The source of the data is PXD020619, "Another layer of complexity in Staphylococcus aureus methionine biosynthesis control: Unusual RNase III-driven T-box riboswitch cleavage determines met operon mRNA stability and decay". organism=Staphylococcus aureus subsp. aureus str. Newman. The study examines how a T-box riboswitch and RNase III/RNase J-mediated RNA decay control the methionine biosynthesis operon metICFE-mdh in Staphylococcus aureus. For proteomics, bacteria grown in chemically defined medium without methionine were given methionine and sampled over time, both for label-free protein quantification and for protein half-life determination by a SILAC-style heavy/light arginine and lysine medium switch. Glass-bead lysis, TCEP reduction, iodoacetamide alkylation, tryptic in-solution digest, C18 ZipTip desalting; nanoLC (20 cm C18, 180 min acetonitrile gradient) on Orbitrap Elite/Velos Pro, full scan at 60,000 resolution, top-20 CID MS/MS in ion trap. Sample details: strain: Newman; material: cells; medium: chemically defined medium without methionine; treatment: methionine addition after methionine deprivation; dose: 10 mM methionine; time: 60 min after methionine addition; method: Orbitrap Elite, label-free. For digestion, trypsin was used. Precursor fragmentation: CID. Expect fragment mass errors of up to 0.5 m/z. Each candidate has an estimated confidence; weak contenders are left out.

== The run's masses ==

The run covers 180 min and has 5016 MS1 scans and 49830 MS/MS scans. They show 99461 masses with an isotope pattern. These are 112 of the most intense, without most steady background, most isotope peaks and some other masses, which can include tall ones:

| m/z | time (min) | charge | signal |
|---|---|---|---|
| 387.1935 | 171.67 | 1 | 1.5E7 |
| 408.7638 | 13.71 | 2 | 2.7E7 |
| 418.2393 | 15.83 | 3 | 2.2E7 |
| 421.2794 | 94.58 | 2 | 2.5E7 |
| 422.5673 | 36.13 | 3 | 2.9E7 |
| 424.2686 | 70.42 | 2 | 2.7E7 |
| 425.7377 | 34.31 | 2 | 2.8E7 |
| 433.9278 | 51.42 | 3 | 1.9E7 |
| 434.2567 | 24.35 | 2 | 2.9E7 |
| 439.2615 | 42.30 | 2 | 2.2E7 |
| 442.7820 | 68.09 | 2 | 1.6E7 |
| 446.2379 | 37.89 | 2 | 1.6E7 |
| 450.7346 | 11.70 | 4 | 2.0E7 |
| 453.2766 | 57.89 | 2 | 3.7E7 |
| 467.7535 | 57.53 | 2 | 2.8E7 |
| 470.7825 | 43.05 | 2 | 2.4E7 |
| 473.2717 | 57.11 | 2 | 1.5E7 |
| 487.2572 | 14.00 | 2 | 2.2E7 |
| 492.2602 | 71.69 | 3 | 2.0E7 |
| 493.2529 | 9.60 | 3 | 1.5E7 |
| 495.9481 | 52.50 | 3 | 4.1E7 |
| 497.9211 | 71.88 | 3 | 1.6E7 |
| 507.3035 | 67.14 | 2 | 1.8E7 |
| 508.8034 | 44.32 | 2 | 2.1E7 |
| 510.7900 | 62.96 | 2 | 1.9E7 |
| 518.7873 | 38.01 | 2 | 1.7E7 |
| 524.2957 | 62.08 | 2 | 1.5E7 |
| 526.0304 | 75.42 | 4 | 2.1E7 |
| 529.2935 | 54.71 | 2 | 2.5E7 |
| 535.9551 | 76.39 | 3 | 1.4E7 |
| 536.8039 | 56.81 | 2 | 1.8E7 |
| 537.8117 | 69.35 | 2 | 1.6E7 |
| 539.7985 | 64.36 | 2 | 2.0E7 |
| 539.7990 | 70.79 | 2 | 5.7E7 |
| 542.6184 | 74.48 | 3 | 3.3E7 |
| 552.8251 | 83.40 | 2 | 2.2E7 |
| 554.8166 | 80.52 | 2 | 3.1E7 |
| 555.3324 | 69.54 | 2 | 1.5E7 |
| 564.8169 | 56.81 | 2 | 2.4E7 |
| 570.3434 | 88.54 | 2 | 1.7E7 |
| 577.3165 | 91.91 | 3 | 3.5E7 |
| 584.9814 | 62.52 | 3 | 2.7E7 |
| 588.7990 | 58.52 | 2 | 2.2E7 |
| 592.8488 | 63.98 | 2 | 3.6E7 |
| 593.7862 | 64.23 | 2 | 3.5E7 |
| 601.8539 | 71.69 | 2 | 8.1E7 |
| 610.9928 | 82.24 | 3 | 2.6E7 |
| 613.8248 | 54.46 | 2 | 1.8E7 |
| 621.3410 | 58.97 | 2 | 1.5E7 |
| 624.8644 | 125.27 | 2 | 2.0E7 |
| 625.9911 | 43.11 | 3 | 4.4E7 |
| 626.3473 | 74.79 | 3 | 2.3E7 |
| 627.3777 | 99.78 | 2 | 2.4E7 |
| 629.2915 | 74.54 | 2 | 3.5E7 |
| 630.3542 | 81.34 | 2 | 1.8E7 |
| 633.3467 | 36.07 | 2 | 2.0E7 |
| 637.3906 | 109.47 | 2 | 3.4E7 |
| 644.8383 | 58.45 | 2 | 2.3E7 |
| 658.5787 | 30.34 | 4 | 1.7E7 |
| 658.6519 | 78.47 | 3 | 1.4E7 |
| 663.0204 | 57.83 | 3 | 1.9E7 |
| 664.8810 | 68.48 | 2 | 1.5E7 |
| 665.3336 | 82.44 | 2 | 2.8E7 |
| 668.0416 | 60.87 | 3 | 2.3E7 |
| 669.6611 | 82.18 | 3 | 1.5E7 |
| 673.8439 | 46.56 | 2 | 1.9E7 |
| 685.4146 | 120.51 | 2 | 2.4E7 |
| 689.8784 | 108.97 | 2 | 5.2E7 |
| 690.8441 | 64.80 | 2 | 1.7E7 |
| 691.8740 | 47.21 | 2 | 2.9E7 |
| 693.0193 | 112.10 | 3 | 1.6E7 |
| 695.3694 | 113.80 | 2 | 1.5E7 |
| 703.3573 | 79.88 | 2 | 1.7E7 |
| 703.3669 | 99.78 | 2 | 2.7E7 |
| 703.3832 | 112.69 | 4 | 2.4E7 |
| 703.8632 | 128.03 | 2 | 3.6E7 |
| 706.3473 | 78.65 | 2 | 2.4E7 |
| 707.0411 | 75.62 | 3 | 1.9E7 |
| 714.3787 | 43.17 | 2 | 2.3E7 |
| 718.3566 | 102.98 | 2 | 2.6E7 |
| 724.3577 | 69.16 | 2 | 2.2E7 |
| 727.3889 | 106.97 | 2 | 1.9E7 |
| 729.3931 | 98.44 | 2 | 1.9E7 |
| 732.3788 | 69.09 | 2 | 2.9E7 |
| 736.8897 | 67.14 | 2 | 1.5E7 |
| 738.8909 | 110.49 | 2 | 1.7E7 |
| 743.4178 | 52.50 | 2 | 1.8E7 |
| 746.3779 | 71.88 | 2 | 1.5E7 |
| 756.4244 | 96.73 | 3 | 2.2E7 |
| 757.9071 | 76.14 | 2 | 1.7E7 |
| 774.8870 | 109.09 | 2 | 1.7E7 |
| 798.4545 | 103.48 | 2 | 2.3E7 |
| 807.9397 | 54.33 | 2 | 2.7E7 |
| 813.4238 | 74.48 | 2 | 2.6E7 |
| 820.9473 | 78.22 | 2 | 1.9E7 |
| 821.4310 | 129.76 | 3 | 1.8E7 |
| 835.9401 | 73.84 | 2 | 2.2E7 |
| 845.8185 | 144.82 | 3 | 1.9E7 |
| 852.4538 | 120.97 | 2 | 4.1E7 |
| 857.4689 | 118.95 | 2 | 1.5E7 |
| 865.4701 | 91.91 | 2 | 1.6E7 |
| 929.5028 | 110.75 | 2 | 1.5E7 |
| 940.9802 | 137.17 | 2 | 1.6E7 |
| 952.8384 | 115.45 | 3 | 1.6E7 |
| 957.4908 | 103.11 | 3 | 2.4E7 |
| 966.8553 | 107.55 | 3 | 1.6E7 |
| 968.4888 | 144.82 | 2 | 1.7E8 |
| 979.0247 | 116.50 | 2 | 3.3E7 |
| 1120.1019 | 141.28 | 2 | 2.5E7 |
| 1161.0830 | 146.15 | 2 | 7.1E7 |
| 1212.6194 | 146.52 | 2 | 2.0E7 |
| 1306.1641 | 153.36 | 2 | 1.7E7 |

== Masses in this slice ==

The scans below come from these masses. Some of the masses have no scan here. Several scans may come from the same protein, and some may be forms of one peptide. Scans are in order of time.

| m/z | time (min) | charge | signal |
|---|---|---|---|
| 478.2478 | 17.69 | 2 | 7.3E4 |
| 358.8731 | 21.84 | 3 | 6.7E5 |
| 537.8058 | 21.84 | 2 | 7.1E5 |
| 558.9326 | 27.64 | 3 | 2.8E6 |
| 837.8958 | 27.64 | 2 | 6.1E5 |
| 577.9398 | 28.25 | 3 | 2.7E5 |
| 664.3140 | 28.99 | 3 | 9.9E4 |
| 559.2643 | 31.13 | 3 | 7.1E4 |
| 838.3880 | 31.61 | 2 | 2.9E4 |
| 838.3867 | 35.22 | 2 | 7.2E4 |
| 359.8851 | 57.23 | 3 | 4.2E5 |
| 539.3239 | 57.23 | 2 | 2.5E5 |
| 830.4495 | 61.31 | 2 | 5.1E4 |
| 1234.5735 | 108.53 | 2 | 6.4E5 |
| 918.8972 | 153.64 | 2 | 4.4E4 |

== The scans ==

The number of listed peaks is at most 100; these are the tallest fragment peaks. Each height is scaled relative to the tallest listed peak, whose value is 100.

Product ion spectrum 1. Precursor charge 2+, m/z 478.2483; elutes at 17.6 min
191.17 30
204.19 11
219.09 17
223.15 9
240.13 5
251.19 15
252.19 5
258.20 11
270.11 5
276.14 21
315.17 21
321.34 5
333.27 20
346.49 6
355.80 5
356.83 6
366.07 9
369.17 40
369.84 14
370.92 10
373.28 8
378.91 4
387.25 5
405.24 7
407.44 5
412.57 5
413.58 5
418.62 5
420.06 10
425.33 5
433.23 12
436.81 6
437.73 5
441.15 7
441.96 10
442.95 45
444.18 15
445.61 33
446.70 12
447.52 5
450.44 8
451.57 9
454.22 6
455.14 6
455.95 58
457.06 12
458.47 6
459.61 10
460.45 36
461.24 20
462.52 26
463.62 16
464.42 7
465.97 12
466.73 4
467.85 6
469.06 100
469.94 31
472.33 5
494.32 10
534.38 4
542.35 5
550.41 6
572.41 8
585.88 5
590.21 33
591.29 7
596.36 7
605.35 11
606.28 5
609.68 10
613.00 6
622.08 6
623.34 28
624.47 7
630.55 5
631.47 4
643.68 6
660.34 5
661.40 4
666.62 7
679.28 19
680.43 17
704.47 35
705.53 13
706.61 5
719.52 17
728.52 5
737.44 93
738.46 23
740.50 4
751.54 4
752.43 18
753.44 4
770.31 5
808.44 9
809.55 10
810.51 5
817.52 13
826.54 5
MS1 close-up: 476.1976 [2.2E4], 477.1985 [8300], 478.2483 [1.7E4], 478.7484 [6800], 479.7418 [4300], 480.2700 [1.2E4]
Leading candidate: AFFKEEK(+57.02) (45%); alternatively AFFKEE(+57.02)K (25%)
The fragments leave the site open.
Protein: Uncharacterized protein (NWMN_1645, A0A0H3K8U0), if the peptide is right
Ion assignments for the leading candidate:
| m/z | ion |
|---|---|
| 191.17 | a2 |
| 204.19 | y1 |
| 219.09 | b2 |
| 315.17 | y2-H2O |
| 333.27 | y2 |
| 369.17 | y5++ |
| 442.95 | y6++ |
| 469.06 | precursor-H2O++ |
| 494.32 | b4 |
| 590.21 | y4 |
| 591.29 | y4 M+1 |
| 605.35 | b5-H2O |
| 623.34 | b5 |
| 624.47 | b5 M+1 |
| 737.44 | y5 |
| 738.46 | y5 M+1 |
| 752.43 | b6 |
| 753.44 | b6 M+1 |

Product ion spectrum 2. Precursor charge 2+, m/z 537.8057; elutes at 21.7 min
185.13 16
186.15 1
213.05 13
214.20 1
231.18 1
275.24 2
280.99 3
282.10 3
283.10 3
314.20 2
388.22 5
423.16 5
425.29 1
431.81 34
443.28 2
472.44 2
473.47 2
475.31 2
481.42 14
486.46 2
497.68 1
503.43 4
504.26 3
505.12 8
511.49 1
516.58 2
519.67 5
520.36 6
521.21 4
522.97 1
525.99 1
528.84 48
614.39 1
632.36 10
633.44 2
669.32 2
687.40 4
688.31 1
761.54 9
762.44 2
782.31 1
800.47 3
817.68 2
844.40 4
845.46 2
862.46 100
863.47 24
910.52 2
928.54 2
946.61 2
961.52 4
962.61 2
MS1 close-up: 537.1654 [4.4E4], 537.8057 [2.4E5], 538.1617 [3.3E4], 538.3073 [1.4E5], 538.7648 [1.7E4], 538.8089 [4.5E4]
Leading candidate: IVTEEDLKK (99%)
Protein: Uncharacterized protein (NWMN_1645, A0A0H3K8U0)
Ion assignments:
| m/z | ion |
|---|---|
| 185.13 | a2 |
| 213.05 | b2 |
| 314.20 | b3 |
| 388.22 | y3 |
| 431.81 | y7++ |
| 443.28 | b4 |
| 481.42 | y8++ |
| 503.43 | y4 |
| 528.84 | precursor-H2O++ |
| 632.36 | y5 |
| 633.44 | y5 M+1 |
| 687.40 | b6 |
| 688.31 | b6 M+1 |
| 761.54 | y6 |
| 762.44 | y6 M+1 |
| 800.47 | b7 |
| 844.40 | y7-H2O |
| 862.46 | y7 |
| 863.47 | y7 M+1 |
| 928.54 | b8 |
| 961.52 | y8 |
| 962.61 | y8 M+1 |

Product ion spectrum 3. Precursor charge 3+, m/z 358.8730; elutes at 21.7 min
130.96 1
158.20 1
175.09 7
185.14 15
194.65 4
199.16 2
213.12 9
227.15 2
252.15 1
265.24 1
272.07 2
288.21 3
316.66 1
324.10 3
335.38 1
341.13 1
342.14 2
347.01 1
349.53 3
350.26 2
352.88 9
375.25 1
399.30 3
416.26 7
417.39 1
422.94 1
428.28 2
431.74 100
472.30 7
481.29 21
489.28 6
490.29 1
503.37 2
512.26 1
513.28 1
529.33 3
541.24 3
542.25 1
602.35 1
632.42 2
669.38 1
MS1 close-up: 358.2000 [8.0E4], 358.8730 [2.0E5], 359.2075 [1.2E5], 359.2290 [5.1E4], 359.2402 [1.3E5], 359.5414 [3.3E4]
Same neutral mass as scan 2, at another charge and at about the same time. Recurring here: scan 2's b2, y7++ and y8++.
Leading candidate: IVTEEDLKK (99%)
Protein: Uncharacterized protein (NWMN_1645, A0A0H3K8U0)
Ion assignments:
| m/z | ion |
|---|---|
| 185.14 | a2 |
| 194.65 | y3++ |
| 213.12 | b2 |
| 352.88 | precursor-H2O+++ |
| 431.74 | y7++ |
| 472.30 | y8-H2O++ |
| 481.29 | y8++ |

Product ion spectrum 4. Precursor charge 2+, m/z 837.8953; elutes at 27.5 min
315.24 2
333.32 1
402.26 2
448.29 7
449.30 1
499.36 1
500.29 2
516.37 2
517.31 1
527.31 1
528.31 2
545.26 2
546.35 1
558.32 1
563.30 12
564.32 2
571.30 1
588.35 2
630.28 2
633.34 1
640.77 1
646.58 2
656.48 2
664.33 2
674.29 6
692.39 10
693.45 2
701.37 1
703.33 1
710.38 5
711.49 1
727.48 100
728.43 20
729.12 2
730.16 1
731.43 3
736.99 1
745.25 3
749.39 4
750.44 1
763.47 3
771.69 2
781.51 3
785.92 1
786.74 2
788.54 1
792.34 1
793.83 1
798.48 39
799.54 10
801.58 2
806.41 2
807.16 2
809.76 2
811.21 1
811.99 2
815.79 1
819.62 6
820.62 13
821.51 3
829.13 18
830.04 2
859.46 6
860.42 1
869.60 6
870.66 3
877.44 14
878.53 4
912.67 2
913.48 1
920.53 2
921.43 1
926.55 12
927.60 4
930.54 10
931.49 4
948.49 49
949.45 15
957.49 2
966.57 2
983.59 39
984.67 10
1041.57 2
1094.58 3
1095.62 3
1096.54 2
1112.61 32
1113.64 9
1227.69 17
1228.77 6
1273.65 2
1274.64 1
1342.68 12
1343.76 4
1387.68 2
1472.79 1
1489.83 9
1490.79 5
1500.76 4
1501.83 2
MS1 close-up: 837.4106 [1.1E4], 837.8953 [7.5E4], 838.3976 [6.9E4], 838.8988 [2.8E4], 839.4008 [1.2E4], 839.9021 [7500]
Leading candidate: GKFDDEGGAAPNNNLR (99%)
Protein: Uncharacterized protein (NWMN_1645, A0A0H3K8U0)
Ion assignments:
| m/z | ion |
|---|---|
| 315.24 | b3-H2O |
| 448.29 | b4 |
| 449.30 | b4 M+1 |
| 516.37 | y4 |
| 563.30 | b5 |
| 564.32 | b5 M+1 |
| 630.28 | y5 |
| 674.29 | b6-H2O |
| 692.39 | b6 |
| 693.45 | b6 M+1 |
| 710.38 | y6-NH3 |
| 711.49 | y6-NH3 M+1 |
| 727.48 | y6 |
| 728.43 | y6 M+1 |
| 731.43 | b7-H2O |
| 749.39 | b7 |
| 750.44 | b7 M+1 |
| 781.51 | y7-NH3 |
| 798.48 | y7 |
| 799.54 | y7 M+1 |
| 806.41 | b8 |
| 829.13 | precursor-H2O++ |
| 859.46 | b9-H2O |
| 869.60 | y8 |
| 870.66 | y8 M+1 |
| 877.44 | b9 |
| 878.53 | b9 M+1 |
| 926.55 | y9 |
| 927.60 | y9 M+1 |
| 930.54 | b10-H2O |
| 948.49 | b10 |
| 949.45 | b10 M+1 |
| 983.59 | y10 |
| 984.67 | y10 M+1 |
| 1094.58 | y11-H2O |
| 1095.62 | y11-NH3 |
| 1096.54 | y11-NH3 M+1 |
| 1112.61 | y11 |
| 1113.64 | y11 M+1 |
| 1227.69 | y12 |
| 1228.77 | y12 M+1 |
| 1273.65 | b13 |
| 1274.64 | b13 M+1 |
| 1342.68 | y13 |
| 1343.76 | y13 M+1 |
| 1489.83 | y14 |
| 1490.79 | y14 M+1 |
| 1500.76 | b15 |
| 1501.83 | b15 M+1 |

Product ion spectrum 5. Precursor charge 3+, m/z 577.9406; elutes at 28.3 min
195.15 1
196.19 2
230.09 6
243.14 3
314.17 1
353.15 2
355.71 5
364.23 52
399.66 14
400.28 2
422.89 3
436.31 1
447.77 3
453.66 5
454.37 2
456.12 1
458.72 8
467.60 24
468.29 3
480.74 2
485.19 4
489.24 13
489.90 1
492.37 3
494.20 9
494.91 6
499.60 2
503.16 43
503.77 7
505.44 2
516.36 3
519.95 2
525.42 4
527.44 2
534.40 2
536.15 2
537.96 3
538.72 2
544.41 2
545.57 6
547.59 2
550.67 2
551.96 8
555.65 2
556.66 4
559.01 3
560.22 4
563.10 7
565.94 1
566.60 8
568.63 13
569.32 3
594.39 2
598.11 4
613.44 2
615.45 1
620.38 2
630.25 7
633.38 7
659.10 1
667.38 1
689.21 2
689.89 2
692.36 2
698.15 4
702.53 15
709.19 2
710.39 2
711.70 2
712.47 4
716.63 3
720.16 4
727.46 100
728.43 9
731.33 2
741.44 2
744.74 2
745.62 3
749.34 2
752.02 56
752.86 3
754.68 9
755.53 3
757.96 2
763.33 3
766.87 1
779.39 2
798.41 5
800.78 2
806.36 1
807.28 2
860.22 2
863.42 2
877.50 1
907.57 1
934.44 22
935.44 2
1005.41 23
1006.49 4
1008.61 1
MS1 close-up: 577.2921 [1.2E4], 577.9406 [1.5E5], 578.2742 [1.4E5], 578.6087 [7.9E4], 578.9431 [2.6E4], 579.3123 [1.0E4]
Compared with scan 4, the neutral mass is about 57.02 Da heavier. The peaks in common include that scan's y4, y5, y6 and y7. Shifted by that mass: that scan's b5 to 620.38, b6 to 749.34, b8 to 863.42, b9 to 934.44, b10 to 1005.41.
Leading candidate: (+57.02)-GKFDDEGGAAPNNNLR (50%); alternatively GK(+57.02)FDDEGGAAPNNNLR (15%)
The fragments leave the site open.
Protein: Uncharacterized protein (NWMN_1645, A0A0H3K8U0), if the peptide is right
Ion assignments for the leading candidate:
| m/z | ion |
|---|---|
| 243.14 | b2 |
| 364.23 | y6++ |
| 399.66 | y7++ |
| 458.72 | b9-H2O++ |
| 467.60 | b9++ |
| 492.37 | y10++ |
| 494.20 | b10-H2O++ |
| 503.16 | b10++ |
| 516.36 | y4 |
| 620.38 | b5 |
| 630.25 | y5 |
| 727.46 | y6 |
| 728.43 | y6 M+1 |
| 749.34 | b6 |
| 798.41 | y7 |
| 863.42 | b8 |
| 934.44 | b9 |
| 935.44 | b9 M+1 |
| 1005.41 | b10 |
| 1006.49 | b10 M+1 |

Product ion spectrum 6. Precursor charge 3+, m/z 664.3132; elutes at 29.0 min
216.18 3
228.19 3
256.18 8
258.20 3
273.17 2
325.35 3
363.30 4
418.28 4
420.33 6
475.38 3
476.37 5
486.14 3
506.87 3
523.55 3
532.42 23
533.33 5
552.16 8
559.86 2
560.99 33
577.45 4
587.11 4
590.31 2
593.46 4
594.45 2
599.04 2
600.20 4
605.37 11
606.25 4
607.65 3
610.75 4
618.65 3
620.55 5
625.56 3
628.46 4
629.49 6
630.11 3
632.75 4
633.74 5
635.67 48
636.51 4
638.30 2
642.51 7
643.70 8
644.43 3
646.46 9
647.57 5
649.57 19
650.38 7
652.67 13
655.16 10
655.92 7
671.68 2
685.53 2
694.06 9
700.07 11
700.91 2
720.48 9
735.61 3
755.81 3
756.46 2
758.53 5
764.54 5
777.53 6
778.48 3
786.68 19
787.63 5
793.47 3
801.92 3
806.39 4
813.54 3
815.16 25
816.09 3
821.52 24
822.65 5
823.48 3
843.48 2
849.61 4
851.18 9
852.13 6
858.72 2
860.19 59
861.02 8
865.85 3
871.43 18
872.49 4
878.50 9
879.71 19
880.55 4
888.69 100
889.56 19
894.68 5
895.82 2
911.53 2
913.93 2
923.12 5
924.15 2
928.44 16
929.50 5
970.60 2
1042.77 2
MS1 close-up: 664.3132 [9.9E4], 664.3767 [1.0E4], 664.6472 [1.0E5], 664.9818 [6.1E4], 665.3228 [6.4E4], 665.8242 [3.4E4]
Leading candidate: (+57.02)-SKFTEYDNKTDESIEK (70%); alternatively SK(+57.02)FTEYDNKTDESIEK (5%)
The fragments leave the site open.
Protein: Uncharacterized protein (NWMN_1645, A0A0H3K8U0), if the peptide is right
Ion assignments for the leading candidate:
| m/z | ion |
|---|---|
| 273.17 | b2 |
| 420.33 | b3 |
| 476.37 | y4 |
| 532.42 | y9++ |
| 605.37 | y5 |
| 606.25 | y5 M+1 |
| 694.06 | b11++ |
| 720.48 | y6 |
| 786.68 | y13++ |
| 813.54 | b6 |
| 821.52 | y7 |
| 822.65 | y7 M+1 |
| 851.18 | y14-H2O++ |
| 860.19 | y14++ |
| 928.44 | b7 |
| 929.50 | b7 M+1 |

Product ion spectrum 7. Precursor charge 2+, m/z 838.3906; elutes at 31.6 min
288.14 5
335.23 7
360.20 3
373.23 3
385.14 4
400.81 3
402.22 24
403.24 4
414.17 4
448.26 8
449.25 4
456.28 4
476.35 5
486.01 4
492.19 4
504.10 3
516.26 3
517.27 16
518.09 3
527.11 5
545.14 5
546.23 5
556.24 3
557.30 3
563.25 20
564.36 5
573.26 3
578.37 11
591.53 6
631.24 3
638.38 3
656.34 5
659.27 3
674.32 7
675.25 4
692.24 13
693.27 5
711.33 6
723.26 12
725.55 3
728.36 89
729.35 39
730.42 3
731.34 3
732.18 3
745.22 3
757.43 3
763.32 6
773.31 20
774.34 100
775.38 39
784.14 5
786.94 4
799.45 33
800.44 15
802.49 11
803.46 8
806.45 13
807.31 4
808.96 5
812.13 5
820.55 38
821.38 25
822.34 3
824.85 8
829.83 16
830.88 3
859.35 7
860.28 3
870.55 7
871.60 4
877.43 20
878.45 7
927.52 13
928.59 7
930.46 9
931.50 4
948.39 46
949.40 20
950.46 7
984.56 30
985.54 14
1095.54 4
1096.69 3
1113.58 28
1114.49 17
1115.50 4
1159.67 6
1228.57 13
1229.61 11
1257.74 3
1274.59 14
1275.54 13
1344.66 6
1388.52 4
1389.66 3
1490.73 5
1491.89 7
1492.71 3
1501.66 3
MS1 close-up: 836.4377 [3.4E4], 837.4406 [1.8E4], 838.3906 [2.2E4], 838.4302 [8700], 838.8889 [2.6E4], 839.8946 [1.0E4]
Against scan 4, the neutral mass is about 0.99 Da heavier. Recurring here: that scan's b4, b5, b6, b8, b9 and b10.
Leading candidate: GKFDDEGGAAPNN(+0.98)NLR (95%)
Protein: Uncharacterized protein (NWMN_1645, A0A0H3K8U0)
Ion assignments:
| m/z | ion |
|---|---|
| 402.22 | y3 |
| 403.24 | y3 M+1 |
| 448.26 | b4 |
| 517.27 | y4 |
| 518.09 | y4 M+1 |
| 557.30 | y11++ |
| 563.25 | b5 |
| 564.36 | b5 M+1 |
| 674.32 | b6-H2O |
| 692.24 | b6 |
| 693.27 | b6 M+1 |
| 728.36 | y6 |
| 729.35 | y6 M+1 |
| 799.45 | y7 |
| 800.44 | y7 M+1 |
| 806.45 | b8 |
| 807.31 | b8 M+1 |
| 859.35 | b9-H2O |
| 870.55 | y8 |
| 871.60 | y8 M+1 |
| 877.43 | b9 |
| 878.45 | b9 M+1 |
| 927.52 | y9 |
| 928.59 | y9 M+1 |
| 930.46 | b10-H2O |
| 948.39 | b10 |
| 949.40 | b10 M+1 |
| 984.56 | y10 |
| 985.54 | y10 M+1 |
| 1095.54 | y11-H2O |
| 1096.69 | y11-H2O M+1 |
| 1113.58 | y11 |
| 1114.49 | y11 M+1 |
| 1159.67 | b12 |
| 1228.57 | y12 |
| 1229.61 | y12 M+1 |
| 1274.59 | b13 |
| 1275.54 | b13 M+1 |
| 1388.52 | b14 |
| 1389.66 | b14 M+1 |
| 1490.73 | y14 |
| 1501.66 | b15 |

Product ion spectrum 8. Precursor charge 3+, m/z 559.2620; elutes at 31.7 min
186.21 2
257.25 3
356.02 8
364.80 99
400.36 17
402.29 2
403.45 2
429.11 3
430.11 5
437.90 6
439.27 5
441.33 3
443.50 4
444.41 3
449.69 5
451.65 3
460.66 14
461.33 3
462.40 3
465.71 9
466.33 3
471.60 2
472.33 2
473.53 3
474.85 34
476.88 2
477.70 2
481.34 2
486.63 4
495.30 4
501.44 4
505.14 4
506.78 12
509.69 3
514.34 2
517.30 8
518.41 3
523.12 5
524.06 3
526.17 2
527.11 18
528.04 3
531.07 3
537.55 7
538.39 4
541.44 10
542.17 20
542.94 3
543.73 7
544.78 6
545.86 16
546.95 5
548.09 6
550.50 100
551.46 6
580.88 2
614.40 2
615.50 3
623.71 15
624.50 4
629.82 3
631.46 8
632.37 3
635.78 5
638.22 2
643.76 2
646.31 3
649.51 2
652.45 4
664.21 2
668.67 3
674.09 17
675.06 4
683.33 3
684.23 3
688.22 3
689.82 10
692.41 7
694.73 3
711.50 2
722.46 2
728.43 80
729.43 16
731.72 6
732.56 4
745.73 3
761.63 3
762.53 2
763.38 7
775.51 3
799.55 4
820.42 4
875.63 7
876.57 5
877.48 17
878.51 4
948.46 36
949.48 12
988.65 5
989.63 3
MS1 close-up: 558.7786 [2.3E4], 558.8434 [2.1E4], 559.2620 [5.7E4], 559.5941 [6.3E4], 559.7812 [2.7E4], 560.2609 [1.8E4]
The same neutral mass as scan 7, at another charge and at about the same time. The peaks in common include that scan's b6, b9, b10, y3, y4, y6 and y7.
Leading candidate: GKFDDEGGAAPNN(+0.98)NLR (75%); alternatively GKFDDEGGAAPN(+0.98)NNLR (10%); alternatively GKFDDEGGAAPNNN(+0.98)LR (10%)
The fragments leave the site open.
Protein: Uncharacterized protein (NWMN_1645, A0A0H3K8U0)
Ion assignments for the leading candidate:
| m/z | ion |
|---|---|
| 186.21 | b2 |
| 364.80 | y6++ |
| 400.36 | y7++ |
| 402.29 | y3 |
| 465.71 | b10-H2O++ |
| 474.85 | b10++ |
| 517.30 | y4 |
| 518.41 | y4 M+1 |
| 631.46 | y5 |
| 632.37 | y5 M+1 |
| 692.41 | b6 |
| 728.43 | y6 |
| 729.43 | y6 M+1 |
| 799.55 | y7 |
| 877.48 | b9 |
| 878.51 | b9 M+1 |
| 948.46 | b10 |
| 949.48 | b10 M+1 |

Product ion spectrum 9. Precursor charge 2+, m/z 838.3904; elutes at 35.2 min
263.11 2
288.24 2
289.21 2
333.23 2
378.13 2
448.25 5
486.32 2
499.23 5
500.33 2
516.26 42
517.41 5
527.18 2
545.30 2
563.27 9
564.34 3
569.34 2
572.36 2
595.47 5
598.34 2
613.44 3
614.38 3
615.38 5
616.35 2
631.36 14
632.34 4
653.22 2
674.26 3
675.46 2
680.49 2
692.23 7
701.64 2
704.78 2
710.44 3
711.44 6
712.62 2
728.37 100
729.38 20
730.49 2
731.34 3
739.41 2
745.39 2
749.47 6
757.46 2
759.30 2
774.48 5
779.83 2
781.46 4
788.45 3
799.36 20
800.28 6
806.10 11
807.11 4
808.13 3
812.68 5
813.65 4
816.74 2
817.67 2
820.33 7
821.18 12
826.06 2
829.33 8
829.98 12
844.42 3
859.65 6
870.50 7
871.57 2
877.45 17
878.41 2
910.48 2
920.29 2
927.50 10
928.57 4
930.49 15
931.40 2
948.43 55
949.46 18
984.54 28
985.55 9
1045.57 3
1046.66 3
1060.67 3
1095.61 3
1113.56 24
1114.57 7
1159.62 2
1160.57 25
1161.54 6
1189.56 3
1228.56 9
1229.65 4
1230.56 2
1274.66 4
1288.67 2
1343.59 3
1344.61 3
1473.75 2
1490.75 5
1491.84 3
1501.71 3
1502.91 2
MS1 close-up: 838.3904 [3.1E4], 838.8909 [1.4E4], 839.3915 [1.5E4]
Same precursor as scan 7, but 4 min later. A modification may sit on another residue here, which would move the fragments between the two sites. Recurring here: scan 7's y6, y7, y8, y9, y10, y11, y12 and y14.
Leading candidate: GKFDDEGGAAPN(+0.98)NNLR (60%); alternatively GKFDDEGGAAPNN(+0.98)NLR (25%); alternatively GKFDDEGGAAPNNN(+0.98)LR (10%)
The fragments leave the site open.
Protein: Uncharacterized protein (NWMN_1645, A0A0H3K8U0)
Ion assignments for the leading candidate:
| m/z | ion |
|---|---|
| 288.24 | y2 |
| 333.23 | b3 |
| 448.25 | b4 |
| 499.23 | y4-NH3 |
| 500.33 | y4-NH3 M+1 |
| 516.26 | y4 |
| 517.41 | y4 M+1 |
| 545.30 | b5-H2O |
| 563.27 | b5 |
| 564.34 | b5 M+1 |
| 631.36 | y5 |
| 632.34 | y5 M+1 |
| 674.26 | b6-H2O |
| 692.23 | b6 |
| 710.44 | y6-H2O |
| 711.44 | y6-NH3 |
| 712.62 | y6-NH3 M+1 |
| 728.37 | y6 |
| 729.38 | y6 M+1 |
| 731.34 | b7-H2O |
| 749.47 | b7 |
| 781.46 | y7-H2O |
| 788.45 | b8-H2O |
| 799.36 | y7 |
| 800.28 | y7 M+1 |
| 829.33 | precursor-H2O++ |
| 870.50 | y8 |
| 871.57 | y8 M+1 |
| 877.45 | b9 |
| 878.41 | b9 M+1 |
| 927.50 | y9 |
| 928.57 | y9 M+1 |
| 930.49 | b10-H2O |
| 948.43 | b10 |
| 949.46 | b10 M+1 |
| 984.54 | y10 |
| 985.55 | y10 M+1 |
| 1045.57 | b11 |
| 1095.61 | y11-H2O |
| 1113.56 | y11 |
| 1114.57 | y11 M+1 |
| 1160.57 | b12 |
| 1161.54 | b12 M+1 |
| 1228.56 | y12 |
| 1229.65 | y12 M+1 |
| 1274.66 | b13 |
| 1343.59 | y13 |
| 1490.75 | y14 |
| 1491.84 | y14 M+1 |
| 1501.71 | b15 |

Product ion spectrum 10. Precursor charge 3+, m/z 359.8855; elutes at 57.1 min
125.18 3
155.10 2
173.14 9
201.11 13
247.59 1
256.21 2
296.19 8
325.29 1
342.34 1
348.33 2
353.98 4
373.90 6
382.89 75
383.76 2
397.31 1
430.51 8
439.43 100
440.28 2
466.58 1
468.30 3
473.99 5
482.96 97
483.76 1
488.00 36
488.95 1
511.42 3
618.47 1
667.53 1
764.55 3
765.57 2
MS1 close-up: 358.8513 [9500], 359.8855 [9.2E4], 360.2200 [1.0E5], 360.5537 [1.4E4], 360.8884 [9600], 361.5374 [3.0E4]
Leading candidate: LSLPGVNIHK (99%)
Protein: Ferric uptake regulation protein (fur, P0C1Q1)
Ion assignments:
| m/z | ion |
|---|---|
| 173.14 | a2 |
| 201.11 | b2 |
| 296.19 | b3-H2O |
| 353.98 | precursor-H2O+++ |
| 373.90 | y7-H2O++ |
| 382.89 | y7++ |
| 430.51 | y8-H2O++ |
| 439.43 | y8++ |
| 468.30 | b5 |
| 473.99 | y9-H2O++ |
| 482.96 | y9++ |
| 511.42 | y4 |
| 764.55 | y7 |
| 765.57 | y7 M+1 |

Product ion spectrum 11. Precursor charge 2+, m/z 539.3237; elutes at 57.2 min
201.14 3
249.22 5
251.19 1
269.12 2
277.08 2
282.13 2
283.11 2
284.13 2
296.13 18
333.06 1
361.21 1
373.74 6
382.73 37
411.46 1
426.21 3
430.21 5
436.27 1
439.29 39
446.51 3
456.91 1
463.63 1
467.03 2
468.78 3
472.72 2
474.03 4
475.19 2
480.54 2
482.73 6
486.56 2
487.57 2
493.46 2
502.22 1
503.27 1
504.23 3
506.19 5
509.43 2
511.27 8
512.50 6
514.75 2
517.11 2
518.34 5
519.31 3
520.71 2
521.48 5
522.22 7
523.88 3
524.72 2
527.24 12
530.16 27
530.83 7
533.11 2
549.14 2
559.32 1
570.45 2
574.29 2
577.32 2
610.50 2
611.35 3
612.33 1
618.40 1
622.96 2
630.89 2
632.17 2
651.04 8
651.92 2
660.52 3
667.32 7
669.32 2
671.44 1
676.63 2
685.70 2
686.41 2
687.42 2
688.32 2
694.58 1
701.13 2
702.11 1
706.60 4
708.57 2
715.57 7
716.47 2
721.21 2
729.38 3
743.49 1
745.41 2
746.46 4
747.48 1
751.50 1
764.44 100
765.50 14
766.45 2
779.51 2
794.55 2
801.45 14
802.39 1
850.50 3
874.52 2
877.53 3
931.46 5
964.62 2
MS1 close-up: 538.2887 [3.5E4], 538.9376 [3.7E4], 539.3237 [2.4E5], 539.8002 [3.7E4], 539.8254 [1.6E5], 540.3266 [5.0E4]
The same neutral mass as scan 10, in a different charge state and at about the same time. Shared peaks include that scan's b2, y4, y7, y7++ and y8++.
Leading candidate: LSLPGVNIHK (99%)
Protein: Ferric uptake regulation protein (fur, P0C1Q1)
Ion assignments:
| m/z | ion |
|---|---|
| 201.14 | b2 |
| 284.13 | y2 |
| 296.13 | b3-H2O |
| 382.73 | y7++ |
| 439.29 | y8++ |
| 511.27 | y4 |
| 530.16 | precursor-H2O++ |
| 667.32 | y6 |
| 764.44 | y7 |
| 765.50 | y7 M+1 |
| 794.55 | b8 |
| 877.53 | y8 |
| 931.46 | b9 |

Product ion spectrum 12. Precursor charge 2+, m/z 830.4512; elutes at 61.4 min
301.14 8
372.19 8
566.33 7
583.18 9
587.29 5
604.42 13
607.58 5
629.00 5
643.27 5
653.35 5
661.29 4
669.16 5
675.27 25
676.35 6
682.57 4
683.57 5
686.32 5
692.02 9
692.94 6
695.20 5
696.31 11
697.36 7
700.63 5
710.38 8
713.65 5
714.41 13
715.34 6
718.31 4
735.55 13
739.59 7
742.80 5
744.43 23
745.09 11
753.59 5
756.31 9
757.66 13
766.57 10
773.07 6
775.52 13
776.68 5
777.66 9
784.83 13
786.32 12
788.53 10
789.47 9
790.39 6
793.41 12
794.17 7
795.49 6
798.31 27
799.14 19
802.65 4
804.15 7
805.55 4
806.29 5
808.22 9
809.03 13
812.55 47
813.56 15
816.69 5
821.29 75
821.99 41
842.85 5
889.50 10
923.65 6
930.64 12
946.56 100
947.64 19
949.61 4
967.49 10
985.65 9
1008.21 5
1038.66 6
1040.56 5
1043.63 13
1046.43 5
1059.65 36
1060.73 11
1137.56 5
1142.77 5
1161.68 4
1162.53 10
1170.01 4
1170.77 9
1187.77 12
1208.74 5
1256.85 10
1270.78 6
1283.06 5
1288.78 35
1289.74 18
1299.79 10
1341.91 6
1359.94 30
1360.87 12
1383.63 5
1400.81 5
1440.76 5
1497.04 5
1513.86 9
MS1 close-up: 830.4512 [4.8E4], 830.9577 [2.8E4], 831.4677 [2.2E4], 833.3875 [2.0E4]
Leading candidate: (+57.02)-DKATQLGTIANETIK (70%)
Protein: Uncharacterized protein (NWMN_1645, A0A0H3K8U0), if the peptide is right
Ion assignments:
| m/z | ion |
|---|---|
| 301.14 | b2 |
| 372.19 | b3 |
| 587.29 | y5-NH3 |
| 604.42 | y5 |
| 675.27 | y6 |
| 676.35 | y6 M+1 |
| 696.31 | b6-H2O |
| 714.41 | b6 |
| 715.34 | b6 M+1 |
| 744.43 | y14++ |
| 757.66 | b14++ |
| 788.53 | y7 |
| 821.29 | precursor-H2O++ |
| 889.50 | y8 |
| 946.56 | y9 |
| 947.64 | y9 M+1 |
| 967.49 | b9-H2O |
| 985.65 | b9 |
| 1038.66 | b10-H2O |
| 1059.65 | y10 |
| 1060.73 | y10 M+1 |
| 1170.77 | b11 or y11-NH3 |
| 1187.77 | y11 |
| 1270.78 | y12-H2O |
| 1288.78 | y12 |
| 1289.74 | y12 M+1 |
| 1299.79 | b12 |
| 1359.94 | y13 |
| 1360.87 | y13 M+1 |
| 1383.63 | b13-NH3 |
| 1400.81 | b13 |
| 1513.86 | b14 |

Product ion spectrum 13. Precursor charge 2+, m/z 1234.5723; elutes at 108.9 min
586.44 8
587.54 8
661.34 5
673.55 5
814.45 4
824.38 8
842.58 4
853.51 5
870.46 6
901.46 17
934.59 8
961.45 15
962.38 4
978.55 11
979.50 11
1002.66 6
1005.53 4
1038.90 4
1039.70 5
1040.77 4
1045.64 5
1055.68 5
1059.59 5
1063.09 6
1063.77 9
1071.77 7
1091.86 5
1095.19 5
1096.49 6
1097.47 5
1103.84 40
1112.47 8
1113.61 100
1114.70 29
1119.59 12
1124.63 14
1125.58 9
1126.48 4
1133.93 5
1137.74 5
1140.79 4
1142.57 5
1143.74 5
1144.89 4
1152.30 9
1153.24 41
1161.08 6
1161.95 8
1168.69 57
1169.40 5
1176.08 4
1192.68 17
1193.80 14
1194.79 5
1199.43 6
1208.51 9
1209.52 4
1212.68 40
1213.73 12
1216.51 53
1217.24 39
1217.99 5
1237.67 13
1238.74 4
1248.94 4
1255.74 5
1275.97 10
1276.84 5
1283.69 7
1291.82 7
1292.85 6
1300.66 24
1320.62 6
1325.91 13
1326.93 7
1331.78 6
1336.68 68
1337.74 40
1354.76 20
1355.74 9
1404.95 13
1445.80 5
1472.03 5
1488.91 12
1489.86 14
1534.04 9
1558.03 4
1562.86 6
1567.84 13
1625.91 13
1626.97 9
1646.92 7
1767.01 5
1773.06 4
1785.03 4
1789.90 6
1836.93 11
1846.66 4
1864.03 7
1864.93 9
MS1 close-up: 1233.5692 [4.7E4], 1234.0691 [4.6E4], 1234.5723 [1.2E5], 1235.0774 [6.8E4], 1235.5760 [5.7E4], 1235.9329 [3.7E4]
Leading candidate: YIQQVM(+15.99)DENYPGISFDTIYR (90%)
Protein: Ferric uptake regulation protein (fur, P0C1Q1)
Ion assignments:
| m/z | ion |
|---|---|
| 814.45 | y6 |
| 901.46 | y7 |
| 1005.53 | b8-H2O |
| 1071.77 | y9 |
| 1119.59 | b9-H2O |
| 1137.74 | b9 |
| 1153.24 | y19++ |
| 1168.69 | y10 |
| 1283.69 | b10-NH3 |
| 1300.66 | b10 |
| 1331.78 | y11 |
| 1445.80 | y12 |
| 1567.84 | b13 |
| 1836.93 | y15 |

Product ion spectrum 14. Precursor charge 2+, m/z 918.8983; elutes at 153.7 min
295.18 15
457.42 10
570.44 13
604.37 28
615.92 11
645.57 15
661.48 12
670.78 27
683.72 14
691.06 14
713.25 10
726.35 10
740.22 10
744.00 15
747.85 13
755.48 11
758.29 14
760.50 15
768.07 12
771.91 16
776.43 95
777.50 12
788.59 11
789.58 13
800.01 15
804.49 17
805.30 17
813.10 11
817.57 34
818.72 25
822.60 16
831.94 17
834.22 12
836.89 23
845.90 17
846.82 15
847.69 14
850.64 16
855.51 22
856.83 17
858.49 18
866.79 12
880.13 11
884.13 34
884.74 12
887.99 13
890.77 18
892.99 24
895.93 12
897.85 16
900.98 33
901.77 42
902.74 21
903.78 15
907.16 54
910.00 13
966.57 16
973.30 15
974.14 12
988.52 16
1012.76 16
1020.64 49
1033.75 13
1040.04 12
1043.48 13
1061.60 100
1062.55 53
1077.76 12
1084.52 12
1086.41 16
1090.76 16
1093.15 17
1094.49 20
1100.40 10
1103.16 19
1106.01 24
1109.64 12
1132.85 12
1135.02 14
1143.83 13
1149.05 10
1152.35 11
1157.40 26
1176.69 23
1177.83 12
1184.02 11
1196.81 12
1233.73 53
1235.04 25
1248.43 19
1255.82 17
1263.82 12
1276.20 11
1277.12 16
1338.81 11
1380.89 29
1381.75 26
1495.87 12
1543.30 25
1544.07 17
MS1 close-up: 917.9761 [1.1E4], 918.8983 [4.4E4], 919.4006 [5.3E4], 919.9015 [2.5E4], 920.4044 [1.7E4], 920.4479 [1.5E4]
Leading candidate: NNLDFGDPFGGGFGFFE (99%)
Protein: Uncharacterized protein (NWMN_1190, A0A0H3K7T8)
Ion assignments:
| m/z | ion |
|---|---|
| 295.18 | y2 |
| 457.42 | b4 |
| 604.37 | b5 |
| 661.48 | b6 |
| 760.50 | y7 |
| 776.43 | b7 |
| 777.50 | b7 M+1 |
| 817.57 | y8 |
| 855.51 | b8-H2O |
| 910.00 | precursor-H2O++ |
| 1020.64 | b9 |
| 1061.60 | y10 |
| 1062.55 | y10 M+1 |
| 1176.69 | y11 |
| 1177.83 | y11 M+1 |
| 1233.73 | y12 |
| 1338.81 | b13 |
| 1380.89 | y13 |
| 1381.75 | y13 M+1 |
| 1495.87 | y14 |

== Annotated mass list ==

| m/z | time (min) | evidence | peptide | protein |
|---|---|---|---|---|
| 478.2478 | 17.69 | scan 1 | AFFKEEK(+57.02) (only a guess) | Uncharacterized protein (A0A0H3K8U0), if the peptide is right |
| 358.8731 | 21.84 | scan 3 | IVTEEDLKK | Uncharacterized protein (A0A0H3K8U0) |
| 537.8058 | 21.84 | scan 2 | IVTEEDLKK | Uncharacterized protein (A0A0H3K8U0) |
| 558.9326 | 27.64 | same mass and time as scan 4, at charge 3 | GKFDDEGGAAPNNNLR | Uncharacterized protein (A0A0H3K8U0) |
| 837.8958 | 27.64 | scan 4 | GKFDDEGGAAPNNNLR | Uncharacterized protein (A0A0H3K8U0) |
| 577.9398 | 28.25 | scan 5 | (+57.02)-GKFDDEGGAAPNNNLR (uncertain) | Uncharacterized protein (A0A0H3K8U0), if the peptide is right |
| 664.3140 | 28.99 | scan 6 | (+57.02)-SKFTEYDNKTDESIEK (uncertain) | Uncharacterized protein (A0A0H3K8U0), if the peptide is right |
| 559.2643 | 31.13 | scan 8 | GKFDDEGGAAPNN(+0.98)NLR (site uncertain) | Uncharacterized protein (A0A0H3K8U0) |
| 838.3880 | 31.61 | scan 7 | GKFDDEGGAAPNN(+0.98)NLR | Uncharacterized protein (A0A0H3K8U0) |
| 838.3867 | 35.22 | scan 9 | GKFDDEGGAAPN(+0.98)NNLR (site uncertain) | Uncharacterized protein (A0A0H3K8U0) |
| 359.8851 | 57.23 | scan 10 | LSLPGVNIHK | fur |
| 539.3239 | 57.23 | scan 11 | LSLPGVNIHK | fur |
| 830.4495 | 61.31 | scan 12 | (+57.02)-DKATQLGTIANETIK (uncertain) | Uncharacterized protein (A0A0H3K8U0), if the peptide is right |
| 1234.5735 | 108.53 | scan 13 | YIQQVM(+15.99)DENYPGISFDTIYR | fur |
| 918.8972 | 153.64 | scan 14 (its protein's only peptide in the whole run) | NNLDFGDPFGGGFGFFE | Uncharacterized protein (A0A0H3K7T8) (rests on one peptide) |

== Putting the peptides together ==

- Scans 2, 3, 4, 7, 8 and 9: 2 peptides of Uncharacterized protein (NWMN_1645, A0A0H3K8U0). These scans cover residues 107-131 of its 140 residues. Scans 1, 5, 6 and 12 may belong here too.
- Scans 10, 11 and 13: 2 peptides of Ferric uptake regulation protein (fur, P0C1Q1). These scans cover residues 39-58 and 113-122 of its 136 residues.